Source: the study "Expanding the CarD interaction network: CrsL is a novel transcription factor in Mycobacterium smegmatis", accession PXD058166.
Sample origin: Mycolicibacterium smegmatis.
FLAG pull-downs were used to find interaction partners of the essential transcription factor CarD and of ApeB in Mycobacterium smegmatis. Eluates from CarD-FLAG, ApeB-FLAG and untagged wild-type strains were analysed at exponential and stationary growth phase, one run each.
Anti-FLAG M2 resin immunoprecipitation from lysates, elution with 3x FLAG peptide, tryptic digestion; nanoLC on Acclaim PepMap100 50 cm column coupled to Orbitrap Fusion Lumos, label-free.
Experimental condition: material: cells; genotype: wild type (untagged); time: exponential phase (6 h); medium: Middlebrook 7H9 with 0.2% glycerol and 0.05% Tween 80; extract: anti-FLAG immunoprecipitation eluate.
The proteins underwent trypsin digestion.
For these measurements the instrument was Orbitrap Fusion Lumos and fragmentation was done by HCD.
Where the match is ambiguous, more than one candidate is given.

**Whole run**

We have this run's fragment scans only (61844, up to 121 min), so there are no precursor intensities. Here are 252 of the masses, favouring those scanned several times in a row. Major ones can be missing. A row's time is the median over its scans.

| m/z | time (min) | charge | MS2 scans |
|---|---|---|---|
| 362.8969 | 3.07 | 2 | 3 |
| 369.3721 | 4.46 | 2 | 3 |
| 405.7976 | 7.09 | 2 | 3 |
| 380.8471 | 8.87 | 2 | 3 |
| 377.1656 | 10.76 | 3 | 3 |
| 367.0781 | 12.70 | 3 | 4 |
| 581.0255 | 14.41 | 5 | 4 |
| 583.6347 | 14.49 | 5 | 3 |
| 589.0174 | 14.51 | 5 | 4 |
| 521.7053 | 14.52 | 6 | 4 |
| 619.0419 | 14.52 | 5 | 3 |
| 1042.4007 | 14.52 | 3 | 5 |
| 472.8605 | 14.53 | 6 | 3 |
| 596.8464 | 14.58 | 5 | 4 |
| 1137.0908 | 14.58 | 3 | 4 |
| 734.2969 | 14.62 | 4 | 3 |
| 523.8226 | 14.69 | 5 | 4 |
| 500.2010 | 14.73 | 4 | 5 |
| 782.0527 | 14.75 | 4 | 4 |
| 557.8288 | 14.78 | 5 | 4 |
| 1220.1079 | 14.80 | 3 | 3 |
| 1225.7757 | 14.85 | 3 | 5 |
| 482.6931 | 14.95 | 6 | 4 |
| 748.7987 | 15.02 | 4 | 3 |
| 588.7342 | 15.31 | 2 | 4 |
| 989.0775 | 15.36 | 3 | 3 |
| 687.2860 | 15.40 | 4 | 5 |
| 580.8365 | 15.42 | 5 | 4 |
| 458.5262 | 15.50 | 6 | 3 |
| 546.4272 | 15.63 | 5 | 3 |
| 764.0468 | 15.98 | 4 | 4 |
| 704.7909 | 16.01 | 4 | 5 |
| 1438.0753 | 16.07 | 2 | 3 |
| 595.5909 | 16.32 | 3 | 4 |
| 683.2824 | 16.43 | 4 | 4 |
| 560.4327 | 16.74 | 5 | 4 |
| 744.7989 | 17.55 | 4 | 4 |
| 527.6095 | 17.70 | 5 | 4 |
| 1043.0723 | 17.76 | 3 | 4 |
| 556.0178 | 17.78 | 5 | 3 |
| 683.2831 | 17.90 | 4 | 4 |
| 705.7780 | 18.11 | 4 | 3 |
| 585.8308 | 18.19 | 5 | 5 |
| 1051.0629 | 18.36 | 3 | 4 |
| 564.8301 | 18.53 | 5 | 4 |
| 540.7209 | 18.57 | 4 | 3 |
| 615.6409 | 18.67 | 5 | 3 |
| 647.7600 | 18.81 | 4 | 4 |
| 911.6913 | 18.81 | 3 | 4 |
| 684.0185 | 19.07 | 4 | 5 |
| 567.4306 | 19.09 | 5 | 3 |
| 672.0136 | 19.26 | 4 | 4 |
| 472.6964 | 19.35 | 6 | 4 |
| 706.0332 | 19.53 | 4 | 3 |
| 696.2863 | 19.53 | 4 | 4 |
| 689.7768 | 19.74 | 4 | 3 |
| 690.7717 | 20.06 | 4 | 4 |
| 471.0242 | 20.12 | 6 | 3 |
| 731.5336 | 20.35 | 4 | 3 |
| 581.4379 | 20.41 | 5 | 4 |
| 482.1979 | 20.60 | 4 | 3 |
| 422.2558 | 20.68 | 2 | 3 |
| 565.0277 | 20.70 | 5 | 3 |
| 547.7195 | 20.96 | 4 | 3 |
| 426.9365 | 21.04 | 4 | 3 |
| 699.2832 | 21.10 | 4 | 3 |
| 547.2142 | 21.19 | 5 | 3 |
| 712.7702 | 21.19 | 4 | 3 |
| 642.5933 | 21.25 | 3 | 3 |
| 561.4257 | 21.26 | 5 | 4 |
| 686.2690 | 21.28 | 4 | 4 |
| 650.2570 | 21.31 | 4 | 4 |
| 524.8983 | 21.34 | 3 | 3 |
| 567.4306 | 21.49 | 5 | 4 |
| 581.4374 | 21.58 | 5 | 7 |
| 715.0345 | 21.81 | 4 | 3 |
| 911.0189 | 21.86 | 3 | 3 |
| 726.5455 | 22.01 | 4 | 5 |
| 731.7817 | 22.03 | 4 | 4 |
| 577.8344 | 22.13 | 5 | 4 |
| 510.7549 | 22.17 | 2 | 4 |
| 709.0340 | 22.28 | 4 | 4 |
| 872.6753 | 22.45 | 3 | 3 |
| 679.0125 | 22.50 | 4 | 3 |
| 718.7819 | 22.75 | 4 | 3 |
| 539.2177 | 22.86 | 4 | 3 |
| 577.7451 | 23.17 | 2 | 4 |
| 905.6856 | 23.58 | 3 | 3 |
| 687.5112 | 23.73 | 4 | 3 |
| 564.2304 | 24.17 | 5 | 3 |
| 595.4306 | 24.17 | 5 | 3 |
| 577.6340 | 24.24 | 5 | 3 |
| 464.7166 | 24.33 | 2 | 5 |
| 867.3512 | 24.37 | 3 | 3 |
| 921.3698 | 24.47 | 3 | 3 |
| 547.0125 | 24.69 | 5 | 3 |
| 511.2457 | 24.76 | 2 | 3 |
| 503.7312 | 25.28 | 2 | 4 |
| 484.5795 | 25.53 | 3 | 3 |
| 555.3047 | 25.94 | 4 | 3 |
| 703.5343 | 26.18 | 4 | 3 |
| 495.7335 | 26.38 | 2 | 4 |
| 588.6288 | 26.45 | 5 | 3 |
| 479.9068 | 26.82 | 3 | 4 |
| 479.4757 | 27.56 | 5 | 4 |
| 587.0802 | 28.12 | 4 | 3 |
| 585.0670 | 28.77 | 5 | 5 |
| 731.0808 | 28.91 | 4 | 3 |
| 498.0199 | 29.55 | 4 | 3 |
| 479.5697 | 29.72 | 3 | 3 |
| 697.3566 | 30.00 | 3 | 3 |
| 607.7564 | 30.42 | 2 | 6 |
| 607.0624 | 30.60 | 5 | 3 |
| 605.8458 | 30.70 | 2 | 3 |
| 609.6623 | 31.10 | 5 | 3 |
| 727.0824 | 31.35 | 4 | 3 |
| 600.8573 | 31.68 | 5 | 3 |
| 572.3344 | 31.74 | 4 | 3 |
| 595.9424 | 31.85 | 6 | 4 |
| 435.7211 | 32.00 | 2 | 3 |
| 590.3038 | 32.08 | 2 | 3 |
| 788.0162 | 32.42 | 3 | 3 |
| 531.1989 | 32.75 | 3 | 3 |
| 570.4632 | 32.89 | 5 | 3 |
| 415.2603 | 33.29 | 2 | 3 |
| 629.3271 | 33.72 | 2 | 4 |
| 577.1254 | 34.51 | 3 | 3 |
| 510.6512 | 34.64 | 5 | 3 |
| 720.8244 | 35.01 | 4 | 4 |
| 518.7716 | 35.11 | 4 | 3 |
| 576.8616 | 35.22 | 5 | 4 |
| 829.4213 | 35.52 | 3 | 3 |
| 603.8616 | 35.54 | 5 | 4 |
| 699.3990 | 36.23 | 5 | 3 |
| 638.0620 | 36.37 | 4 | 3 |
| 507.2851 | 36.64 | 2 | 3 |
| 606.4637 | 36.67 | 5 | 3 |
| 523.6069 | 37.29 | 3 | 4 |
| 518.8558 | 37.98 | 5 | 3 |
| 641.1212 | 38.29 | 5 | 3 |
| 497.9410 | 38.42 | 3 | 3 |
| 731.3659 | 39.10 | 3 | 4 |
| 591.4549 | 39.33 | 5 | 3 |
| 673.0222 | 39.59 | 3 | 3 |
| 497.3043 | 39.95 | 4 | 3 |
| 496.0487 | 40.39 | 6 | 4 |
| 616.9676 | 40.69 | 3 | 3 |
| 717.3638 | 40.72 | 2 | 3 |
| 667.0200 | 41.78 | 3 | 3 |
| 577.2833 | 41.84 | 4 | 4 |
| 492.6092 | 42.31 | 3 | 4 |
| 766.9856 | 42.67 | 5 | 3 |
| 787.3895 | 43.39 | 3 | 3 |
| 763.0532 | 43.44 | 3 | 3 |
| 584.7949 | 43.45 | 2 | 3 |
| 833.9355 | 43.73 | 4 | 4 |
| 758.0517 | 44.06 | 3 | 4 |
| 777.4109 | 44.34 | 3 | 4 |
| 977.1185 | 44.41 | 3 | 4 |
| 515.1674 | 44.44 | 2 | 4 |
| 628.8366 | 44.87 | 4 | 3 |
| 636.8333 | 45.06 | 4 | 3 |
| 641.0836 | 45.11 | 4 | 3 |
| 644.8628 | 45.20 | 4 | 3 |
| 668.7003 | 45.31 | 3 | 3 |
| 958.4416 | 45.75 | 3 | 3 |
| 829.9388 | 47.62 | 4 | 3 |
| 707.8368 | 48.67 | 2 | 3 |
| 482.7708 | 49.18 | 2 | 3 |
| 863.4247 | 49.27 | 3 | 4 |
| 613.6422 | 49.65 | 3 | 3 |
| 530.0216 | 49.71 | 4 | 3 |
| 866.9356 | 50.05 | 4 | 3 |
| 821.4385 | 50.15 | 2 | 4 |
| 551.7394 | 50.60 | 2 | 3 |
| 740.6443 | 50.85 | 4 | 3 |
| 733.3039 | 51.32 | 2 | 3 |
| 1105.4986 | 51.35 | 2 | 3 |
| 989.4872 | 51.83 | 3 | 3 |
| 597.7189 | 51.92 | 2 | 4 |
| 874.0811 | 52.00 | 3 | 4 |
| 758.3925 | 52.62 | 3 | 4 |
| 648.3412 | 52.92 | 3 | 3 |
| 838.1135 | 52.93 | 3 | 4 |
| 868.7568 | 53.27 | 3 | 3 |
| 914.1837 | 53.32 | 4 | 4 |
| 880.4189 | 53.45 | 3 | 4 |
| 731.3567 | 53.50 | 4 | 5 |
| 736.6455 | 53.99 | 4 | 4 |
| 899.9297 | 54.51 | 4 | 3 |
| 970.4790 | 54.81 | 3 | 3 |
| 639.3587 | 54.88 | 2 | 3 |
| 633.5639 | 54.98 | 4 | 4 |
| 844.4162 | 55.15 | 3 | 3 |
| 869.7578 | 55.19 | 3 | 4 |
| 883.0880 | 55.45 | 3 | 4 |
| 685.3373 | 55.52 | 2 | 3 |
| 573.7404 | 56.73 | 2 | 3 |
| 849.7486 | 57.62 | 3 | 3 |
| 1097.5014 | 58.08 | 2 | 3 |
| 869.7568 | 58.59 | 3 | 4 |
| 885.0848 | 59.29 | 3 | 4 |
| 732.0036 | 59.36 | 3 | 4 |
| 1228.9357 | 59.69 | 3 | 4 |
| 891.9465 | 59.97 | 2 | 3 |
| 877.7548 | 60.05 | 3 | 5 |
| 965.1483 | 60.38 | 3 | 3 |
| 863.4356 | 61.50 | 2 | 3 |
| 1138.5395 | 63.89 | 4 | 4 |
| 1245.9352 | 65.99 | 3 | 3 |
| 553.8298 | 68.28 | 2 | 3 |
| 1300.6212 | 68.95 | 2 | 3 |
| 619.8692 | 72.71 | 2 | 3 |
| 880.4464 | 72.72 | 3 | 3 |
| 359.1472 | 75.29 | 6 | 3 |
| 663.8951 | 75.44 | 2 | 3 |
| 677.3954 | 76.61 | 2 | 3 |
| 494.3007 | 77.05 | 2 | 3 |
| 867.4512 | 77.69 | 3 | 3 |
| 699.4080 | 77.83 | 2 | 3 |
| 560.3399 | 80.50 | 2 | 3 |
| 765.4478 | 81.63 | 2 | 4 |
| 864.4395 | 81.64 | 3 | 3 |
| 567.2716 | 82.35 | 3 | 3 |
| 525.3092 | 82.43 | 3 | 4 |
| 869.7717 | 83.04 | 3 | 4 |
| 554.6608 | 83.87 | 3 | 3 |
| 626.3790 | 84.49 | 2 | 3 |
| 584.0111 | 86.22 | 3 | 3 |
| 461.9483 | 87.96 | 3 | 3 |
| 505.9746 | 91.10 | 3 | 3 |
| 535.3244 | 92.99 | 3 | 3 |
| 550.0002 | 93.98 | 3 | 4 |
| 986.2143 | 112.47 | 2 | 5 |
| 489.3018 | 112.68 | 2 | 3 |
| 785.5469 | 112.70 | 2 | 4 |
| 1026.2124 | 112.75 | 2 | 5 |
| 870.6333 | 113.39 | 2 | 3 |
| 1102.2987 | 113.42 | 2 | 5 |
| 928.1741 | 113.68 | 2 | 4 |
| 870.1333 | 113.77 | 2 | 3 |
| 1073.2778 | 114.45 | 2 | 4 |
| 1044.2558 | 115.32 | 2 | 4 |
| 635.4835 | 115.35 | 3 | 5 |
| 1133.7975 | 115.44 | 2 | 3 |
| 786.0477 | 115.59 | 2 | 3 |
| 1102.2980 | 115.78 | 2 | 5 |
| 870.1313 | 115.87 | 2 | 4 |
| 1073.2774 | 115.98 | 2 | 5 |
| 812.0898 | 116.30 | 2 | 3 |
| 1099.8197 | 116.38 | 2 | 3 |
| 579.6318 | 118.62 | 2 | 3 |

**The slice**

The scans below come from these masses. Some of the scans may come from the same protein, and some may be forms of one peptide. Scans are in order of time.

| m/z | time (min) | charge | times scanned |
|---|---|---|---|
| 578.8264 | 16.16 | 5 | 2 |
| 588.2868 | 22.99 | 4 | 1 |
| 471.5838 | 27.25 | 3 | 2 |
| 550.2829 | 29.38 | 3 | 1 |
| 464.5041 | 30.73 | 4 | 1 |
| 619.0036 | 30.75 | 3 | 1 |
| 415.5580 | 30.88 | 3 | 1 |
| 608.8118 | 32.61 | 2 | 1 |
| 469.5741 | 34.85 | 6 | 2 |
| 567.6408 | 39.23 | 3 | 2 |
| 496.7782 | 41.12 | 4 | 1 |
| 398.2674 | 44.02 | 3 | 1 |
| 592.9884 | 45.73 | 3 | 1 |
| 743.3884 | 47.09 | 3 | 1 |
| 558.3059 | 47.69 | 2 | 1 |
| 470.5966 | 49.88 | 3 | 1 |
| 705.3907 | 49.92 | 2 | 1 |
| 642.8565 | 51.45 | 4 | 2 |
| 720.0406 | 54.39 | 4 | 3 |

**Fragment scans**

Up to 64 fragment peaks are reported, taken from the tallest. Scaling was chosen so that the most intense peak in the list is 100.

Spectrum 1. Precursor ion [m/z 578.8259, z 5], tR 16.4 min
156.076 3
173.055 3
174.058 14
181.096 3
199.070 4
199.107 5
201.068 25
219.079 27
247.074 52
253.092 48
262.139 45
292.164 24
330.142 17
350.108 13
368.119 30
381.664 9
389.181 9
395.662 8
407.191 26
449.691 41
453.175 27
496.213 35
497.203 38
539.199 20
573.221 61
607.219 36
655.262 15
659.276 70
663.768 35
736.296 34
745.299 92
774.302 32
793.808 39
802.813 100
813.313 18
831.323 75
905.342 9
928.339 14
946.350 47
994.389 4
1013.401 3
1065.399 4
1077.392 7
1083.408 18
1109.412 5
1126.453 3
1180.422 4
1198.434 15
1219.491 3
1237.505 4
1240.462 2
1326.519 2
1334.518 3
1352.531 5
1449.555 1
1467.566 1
Likeliest peptide: unidentified

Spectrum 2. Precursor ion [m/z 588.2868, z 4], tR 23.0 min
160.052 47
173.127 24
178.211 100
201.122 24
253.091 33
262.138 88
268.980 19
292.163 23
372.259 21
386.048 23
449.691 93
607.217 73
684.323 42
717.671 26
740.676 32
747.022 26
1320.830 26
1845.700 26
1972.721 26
Likeliest peptide: unassigned

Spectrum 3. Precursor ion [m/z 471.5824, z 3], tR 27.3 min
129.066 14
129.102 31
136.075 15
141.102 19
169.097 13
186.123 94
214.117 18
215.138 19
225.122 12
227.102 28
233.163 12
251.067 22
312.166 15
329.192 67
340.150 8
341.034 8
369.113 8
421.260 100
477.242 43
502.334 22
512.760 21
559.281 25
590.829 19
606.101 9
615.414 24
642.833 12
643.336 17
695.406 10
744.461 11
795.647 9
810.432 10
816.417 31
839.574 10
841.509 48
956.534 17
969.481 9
Likeliest peptide: GAFLAHGSLTEPGR 90%
Source protein: Probable cell division protein WhiA (whiA, A0QWV9)
Marked peaks: y3 329.192; y9^2 477.242; y8 816.417; y5 559.281; y10^2 512.760; y12^2 M+1 643.336; y3-NH3 312.166; b2 129.066; y12^2 642.833

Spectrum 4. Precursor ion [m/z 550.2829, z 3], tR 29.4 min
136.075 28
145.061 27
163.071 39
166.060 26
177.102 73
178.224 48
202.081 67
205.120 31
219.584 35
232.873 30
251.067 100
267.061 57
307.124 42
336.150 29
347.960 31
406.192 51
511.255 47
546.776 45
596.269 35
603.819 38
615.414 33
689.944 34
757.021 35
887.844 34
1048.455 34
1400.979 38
Likeliest peptide: SNEILAATGIDKNM(ox)R 60%
Source protein: Small ribosomal subunit protein uS13 (rpsM, A0QSL5), if the peptide is right
Marked peaks: b2 202.081; y9^2 511.255; y10^2 546.776

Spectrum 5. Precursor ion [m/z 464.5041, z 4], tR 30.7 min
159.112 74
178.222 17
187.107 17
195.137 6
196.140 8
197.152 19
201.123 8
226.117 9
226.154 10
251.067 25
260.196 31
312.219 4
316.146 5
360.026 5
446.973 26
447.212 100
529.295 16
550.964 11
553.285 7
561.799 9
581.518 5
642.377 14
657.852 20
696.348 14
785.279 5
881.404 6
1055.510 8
Likeliest peptide: SVEPKPFDANKLGPDLK 90%
Source protein: 3-oxosteroid 1-dehydrogenase (ksdD, A0R4S9)
Marked peaks: a2 159.112; y2 260.196; y12^2 657.852; b2 187.107; y5 529.295; y6 642.377; b3 316.146

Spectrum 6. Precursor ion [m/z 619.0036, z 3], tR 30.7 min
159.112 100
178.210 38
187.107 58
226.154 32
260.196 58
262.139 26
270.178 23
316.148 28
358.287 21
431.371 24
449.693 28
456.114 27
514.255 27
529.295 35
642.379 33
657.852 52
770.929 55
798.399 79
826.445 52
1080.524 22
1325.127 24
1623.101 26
The same neutral mass as scan 5, at another charge and at about the same time. Recurring here: scan 5's b2, b3, y2, y5, y6 and y12^2.
Likeliest peptide: SVEPKPFDANKLGPDLK 90%
Source protein: 3-oxosteroid 1-dehydrogenase (ksdD, A0R4S9)
Marked peaks: a2 159.112; b15^2 798.399; b2 187.107; y2 260.196; y12^2 657.852; y5 529.295; y6 642.379; int(PK) 226.154; b3 316.148

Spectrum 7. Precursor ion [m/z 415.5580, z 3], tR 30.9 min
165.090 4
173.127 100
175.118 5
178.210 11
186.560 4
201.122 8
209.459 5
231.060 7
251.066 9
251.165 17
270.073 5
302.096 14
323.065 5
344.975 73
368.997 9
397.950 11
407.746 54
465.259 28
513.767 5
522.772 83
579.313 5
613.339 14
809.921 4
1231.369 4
Likeliest peptide: SIDDALELRGR 98%
Source protein: NADH:ubiquinone reductase (non-electrogenic) (ndh, A0QYD6)
Marked peaks: a2 173.127; y9^2 522.772; y7^2 407.746; y8^2 465.259; y4^2 251.165; y5-NH3 613.339; int(DDA) 302.096; b2 201.122; int(DD) 231.060; y1 175.118; y9-H2O^2 513.767; y10^2 579.313

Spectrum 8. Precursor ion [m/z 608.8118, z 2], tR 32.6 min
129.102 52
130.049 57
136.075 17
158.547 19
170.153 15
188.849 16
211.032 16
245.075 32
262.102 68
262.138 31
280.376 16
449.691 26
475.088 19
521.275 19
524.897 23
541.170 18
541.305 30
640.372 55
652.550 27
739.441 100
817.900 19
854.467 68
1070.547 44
Likeliest peptide: GIRVDVVDTDQ 99%
Source protein: RNA-binding protein KhpA (khpA, I7FJ98)
Marked peaks: b7 739.441; b8 854.467; y2 262.102; y1-NH3 130.049; b6 640.372; b10 1070.547; y2-NH3 245.075; b5 541.305

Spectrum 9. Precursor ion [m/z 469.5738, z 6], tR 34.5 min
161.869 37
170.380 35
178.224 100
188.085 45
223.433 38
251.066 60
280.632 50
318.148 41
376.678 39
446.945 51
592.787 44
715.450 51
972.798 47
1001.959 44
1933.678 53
Likeliest peptide: unassigned

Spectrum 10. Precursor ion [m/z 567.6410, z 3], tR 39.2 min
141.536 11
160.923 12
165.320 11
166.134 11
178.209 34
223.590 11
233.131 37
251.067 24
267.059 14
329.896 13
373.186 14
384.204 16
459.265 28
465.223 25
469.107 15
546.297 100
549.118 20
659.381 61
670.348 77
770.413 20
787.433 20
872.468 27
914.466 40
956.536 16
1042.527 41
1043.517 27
Likeliest peptide: AVDRDIPFQISAAAAR 90%
Source protein: Integral membrane protein MviN, putative (MSMEG_6929, A0R7I5)
Marked peaks: y6 546.297; b6 670.348; y7 659.381; b9 1042.527; b8 914.466; y5 459.265; y8 787.433; y8-NH3 770.413; b7^2 384.204; int(PFQ) 373.186

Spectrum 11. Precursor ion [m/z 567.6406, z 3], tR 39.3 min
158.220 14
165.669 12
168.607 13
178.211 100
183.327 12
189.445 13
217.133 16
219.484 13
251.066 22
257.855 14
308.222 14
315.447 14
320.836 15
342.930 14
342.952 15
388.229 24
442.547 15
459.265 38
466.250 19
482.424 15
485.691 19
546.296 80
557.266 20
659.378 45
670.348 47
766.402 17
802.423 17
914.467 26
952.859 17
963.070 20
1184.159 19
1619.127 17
Same precursor as scan 10 and at about the same time. The peaks in common include that scan's b6, b8, y5, y6 and y7.
Likeliest peptide: AVDRDIPFQISAAAAR 90%
Source protein: Integral membrane protein MviN, putative (MSMEG_6929, A0R7I5)
Marked peaks: y6 546.296; b6 670.348; y7 659.378; y5 459.265; b8 914.467; y4 388.229; b5 557.266

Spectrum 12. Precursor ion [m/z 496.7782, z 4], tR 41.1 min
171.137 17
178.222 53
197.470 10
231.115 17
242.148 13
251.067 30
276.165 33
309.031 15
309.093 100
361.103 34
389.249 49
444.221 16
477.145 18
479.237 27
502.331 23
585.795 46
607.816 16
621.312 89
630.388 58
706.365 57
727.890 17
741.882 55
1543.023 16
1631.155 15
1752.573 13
Likeliest peptide: GSDRVVVRDGEAIGALLTR 90%
Source protein: Probable cell division protein WhiA (whiA, A0QWV9)
Marked peaks: b12^2 621.312; y6 630.388; b14^2 706.365; b15^2 741.882; y3 389.249; b11^2 585.795; y2 276.165; y4 502.331; int(AIG) 242.148

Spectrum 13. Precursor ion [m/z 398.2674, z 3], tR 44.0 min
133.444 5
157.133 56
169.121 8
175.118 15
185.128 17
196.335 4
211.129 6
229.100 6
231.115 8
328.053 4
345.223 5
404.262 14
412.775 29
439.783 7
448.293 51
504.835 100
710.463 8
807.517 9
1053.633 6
Likeliest peptide: ALIAPLRIGLR 99%
Source protein: 3-oxosteroid 1-dehydrogenase (ksdD, A0R4S9)
Marked peaks: y9^2 504.835; a2 157.133; y8^2 448.293; y7^2 412.775; b2 185.128; y1 175.118; y7-NH3^2 404.262; y7-NH3 807.517; y6-NH3 710.463; y8-NH3^2 439.783; y3 345.223

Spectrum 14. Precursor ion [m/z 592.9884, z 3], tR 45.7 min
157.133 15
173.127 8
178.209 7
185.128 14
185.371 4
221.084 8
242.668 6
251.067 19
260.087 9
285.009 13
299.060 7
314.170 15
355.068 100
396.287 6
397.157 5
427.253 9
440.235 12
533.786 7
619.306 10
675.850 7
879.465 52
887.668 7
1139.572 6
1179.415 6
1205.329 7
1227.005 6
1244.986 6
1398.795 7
Likeliest peptide: ALEILGDSVPDHLAAAGK 90%
Source protein: Probable cell division protein WhiA (whiA, A0QWV9)
Marked peaks: y9 879.465; b3 314.170; a2 157.133; b2 185.128; y9^2 440.235; y13^2 619.306; b4 427.253; int(GDS) 260.087; y14^2 675.850

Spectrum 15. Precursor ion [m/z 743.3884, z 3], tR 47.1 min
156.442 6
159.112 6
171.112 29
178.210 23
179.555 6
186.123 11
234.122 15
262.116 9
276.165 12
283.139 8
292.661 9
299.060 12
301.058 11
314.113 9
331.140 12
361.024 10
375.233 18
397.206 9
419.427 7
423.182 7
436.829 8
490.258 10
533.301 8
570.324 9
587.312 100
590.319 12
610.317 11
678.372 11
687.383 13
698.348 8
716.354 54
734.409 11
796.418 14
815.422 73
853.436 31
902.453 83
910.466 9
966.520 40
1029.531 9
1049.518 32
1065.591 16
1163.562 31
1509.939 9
Likeliest peptide: AVVDGKPADIVNFSVEPDVTR 99%
Source protein: Sulfate-binding protein (MSMEG_4533, A0R0W7)
Marked peaks: y5 587.312; y8 902.453; y7 815.422; y6 716.354; b10 966.520; y9 1049.518; y10 1163.562; b9 853.436; b2 171.112; y3 375.233; b11 1065.591; int(NF-CO) 234.122; y2 276.165; b12^2 590.319; int(GK) 186.123; int(PADIVN) 610.317; y4 490.258; y19^2 1029.531; b6 570.324; int(PADI) 397.206; int(NF) 262.116; b11^2 533.301; y6-H2O 698.348

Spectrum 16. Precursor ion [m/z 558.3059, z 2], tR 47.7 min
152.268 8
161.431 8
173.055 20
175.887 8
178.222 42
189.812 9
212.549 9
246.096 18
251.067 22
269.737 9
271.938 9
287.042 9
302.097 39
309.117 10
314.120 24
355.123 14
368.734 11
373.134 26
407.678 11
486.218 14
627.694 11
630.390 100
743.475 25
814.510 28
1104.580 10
Likeliest peptide: DGEAIGALLTR 90%
Source protein: Probable cell division protein WhiA (whiA, A0QWV9)
Marked peaks: y6 630.390; b3 302.097; y8 814.510; b4 373.134; y7 743.475; b2 173.055; b4-H2O 355.123; b5 486.218

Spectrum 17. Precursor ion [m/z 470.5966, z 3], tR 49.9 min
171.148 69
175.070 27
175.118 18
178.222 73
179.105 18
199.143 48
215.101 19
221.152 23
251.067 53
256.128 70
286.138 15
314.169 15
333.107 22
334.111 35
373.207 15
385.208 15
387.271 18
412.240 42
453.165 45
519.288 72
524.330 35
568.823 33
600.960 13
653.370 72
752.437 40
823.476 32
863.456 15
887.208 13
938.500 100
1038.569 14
Likeliest peptide: SSVVVDAVEHLVR 99%
Source protein: RNA-binding protein KhpA (khpA, I7FJ98)
Marked peaks: y8 938.500; y5 653.370; y9^2 519.288; b3-H2O 256.128; int(VV-CO) 171.148; int(VV) 199.143; y7^2 412.240; y6 752.437; y4 524.330; y10^2 568.823; y7 823.476; b2 175.070; int(VD) 215.101; y3 387.271; y1 175.118; int(VDA) 286.138; b4 373.207; int(VVD) 314.169; int(VVDA) 385.208

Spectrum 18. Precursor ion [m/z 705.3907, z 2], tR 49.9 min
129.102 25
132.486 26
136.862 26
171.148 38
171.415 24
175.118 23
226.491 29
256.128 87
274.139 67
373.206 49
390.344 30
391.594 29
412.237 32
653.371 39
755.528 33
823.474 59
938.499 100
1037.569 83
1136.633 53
The same neutral mass as scan 17, in a different charge state and at about the same time. Shared peaks include that scan's b4, y1, y5, y7, y7^2 and y8.
Likeliest peptide: SSVVVDAVEHLVR 99%
Source protein: RNA-binding protein KhpA (khpA, I7FJ98)
Marked peaks: y8 938.499; b3-H2O 256.128; y9 1037.569; b3 274.139; y7 823.474; y10 1136.633; b4 373.206; y5 653.371; y7^2 412.237; y1 175.118

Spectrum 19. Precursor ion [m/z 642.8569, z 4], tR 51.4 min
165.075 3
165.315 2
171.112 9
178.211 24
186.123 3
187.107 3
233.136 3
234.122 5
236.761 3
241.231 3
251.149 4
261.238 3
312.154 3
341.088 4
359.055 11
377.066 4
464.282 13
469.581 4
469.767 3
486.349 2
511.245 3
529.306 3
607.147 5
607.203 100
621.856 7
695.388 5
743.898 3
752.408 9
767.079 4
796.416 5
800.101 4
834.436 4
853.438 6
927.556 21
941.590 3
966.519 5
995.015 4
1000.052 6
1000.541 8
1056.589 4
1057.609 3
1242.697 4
Relative to scan 15, this peptide measures about 340.26 Da heavier. The peaks in common include that scan's b2, b9 and b10. Shifted by that mass: that scan's y5 to 927.556 (y8 here), y8 to 1242.697 (y11 here).
Likeliest peptide: AVVDGKPADIVNFSVEPDVTRLVK 90%
Source protein: Sulfate-binding protein (MSMEG_4533, A0R0W7)
Marked peaks: y8 927.556; y8^2 464.282; y13^2 752.408; b2 171.112; y11^2 621.856; b9 853.438; b10 966.519; y12^2 695.388; y11 1242.697; y22^3 800.101; y21^3 767.079; y13-NH3^2 743.898; int(PDV) 312.154

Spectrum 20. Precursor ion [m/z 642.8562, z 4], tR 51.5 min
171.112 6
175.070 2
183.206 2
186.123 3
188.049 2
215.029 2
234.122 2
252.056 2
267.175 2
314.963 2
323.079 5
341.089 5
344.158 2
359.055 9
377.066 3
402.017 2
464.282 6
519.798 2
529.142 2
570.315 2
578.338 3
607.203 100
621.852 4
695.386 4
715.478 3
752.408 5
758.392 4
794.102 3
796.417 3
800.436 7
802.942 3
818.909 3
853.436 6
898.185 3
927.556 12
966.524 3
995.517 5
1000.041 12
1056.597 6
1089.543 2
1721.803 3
The same precursor as scan 19 and at about the same time. Shared peaks include that scan's b2, b9, b10, y8, y8^2, y11^2, y12^2 and y13^2.
Likeliest peptide: AVVDGKPADIVNFSVEPDVTRLVK 90%
Source protein: Sulfate-binding protein (MSMEG_4533, A0R0W7)
Marked peaks: y18^2 1000.041; y8 927.556; b9 853.436; b2 171.112; y9 1056.597; y8^2 464.282; y13^2 752.408; y11^2 621.852; y12^2 695.386; b10 966.524; y6 715.478; y10^2 578.338; y9-H2O^2 519.798

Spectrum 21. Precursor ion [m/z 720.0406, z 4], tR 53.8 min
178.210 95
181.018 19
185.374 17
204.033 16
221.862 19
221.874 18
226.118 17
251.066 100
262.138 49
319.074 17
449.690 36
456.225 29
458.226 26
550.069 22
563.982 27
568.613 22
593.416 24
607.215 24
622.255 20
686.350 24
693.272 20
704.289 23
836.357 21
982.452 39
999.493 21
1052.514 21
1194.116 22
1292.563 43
Likeliest peptide: not identified

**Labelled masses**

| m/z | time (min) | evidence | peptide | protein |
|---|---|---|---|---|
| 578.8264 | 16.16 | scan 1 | unlabelled | - |
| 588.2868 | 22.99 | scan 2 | unlabelled | - |
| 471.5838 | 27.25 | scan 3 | GAFLAHGSLTEPGR | whiA |
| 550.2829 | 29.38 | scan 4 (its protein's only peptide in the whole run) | SNEILAATGIDKNM(ox)R (uncertain) | rpsM, if the peptide is right (rests on one peptide) |
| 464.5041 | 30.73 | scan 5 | SVEPKPFDANKLGPDLK | ksdD |
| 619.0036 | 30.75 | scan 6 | SVEPKPFDANKLGPDLK | ksdD |
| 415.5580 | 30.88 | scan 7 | SIDDALELRGR | ndh |
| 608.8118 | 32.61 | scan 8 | GIRVDVVDTDQ | khpA |
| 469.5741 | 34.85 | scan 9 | unlabelled | - |
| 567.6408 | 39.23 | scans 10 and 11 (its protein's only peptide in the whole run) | AVDRDIPFQISAAAAR | Integral membrane protein MviN, putative (A0R7I5) (rests on one peptide) |
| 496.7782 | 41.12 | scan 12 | GSDRVVVRDGEAIGALLTR | whiA |
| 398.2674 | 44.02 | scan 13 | ALIAPLRIGLR | ksdD |
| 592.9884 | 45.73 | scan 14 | ALEILGDSVPDHLAAAGK | whiA |
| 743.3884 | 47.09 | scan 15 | AVVDGKPADIVNFSVEPDVTR | Sulfate-binding protein (A0R0W7) |
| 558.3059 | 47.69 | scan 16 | DGEAIGALLTR | whiA |
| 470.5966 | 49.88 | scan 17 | SSVVVDAVEHLVR | khpA |
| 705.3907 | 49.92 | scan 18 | SSVVVDAVEHLVR | khpA |
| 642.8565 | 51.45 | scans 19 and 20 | AVVDGKPADIVNFSVEPDVTRLVK | Sulfate-binding protein (A0R0W7) |
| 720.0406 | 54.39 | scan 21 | unlabelled | - |

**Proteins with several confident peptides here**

- Scans 3, 12, 14 and 16: 4 peptides of Probable cell division protein WhiA (whiA, A0QWV9). These scans cover residues 132-145, 180-198 and 249-266 of its 327 residues.
- Scans 5, 6 and 13: 2 peptides of 3-oxosteroid 1-dehydrogenase (ksdD, A0R4S9). These scans cover residues 135-151 and 210-220 of its 569 residues.
- Scans 8, 17 and 18: 2 peptides of RNA-binding protein KhpA (khpA, I7FJ98). These scans cover residues 2-14 and 70-80 of its 80 residues.
- Scans 15, 19 and 20: 2 peptides of Sulfate-binding protein (MSMEG_4533, A0R0W7). These scans cover residues 94-117 of its 349 residues.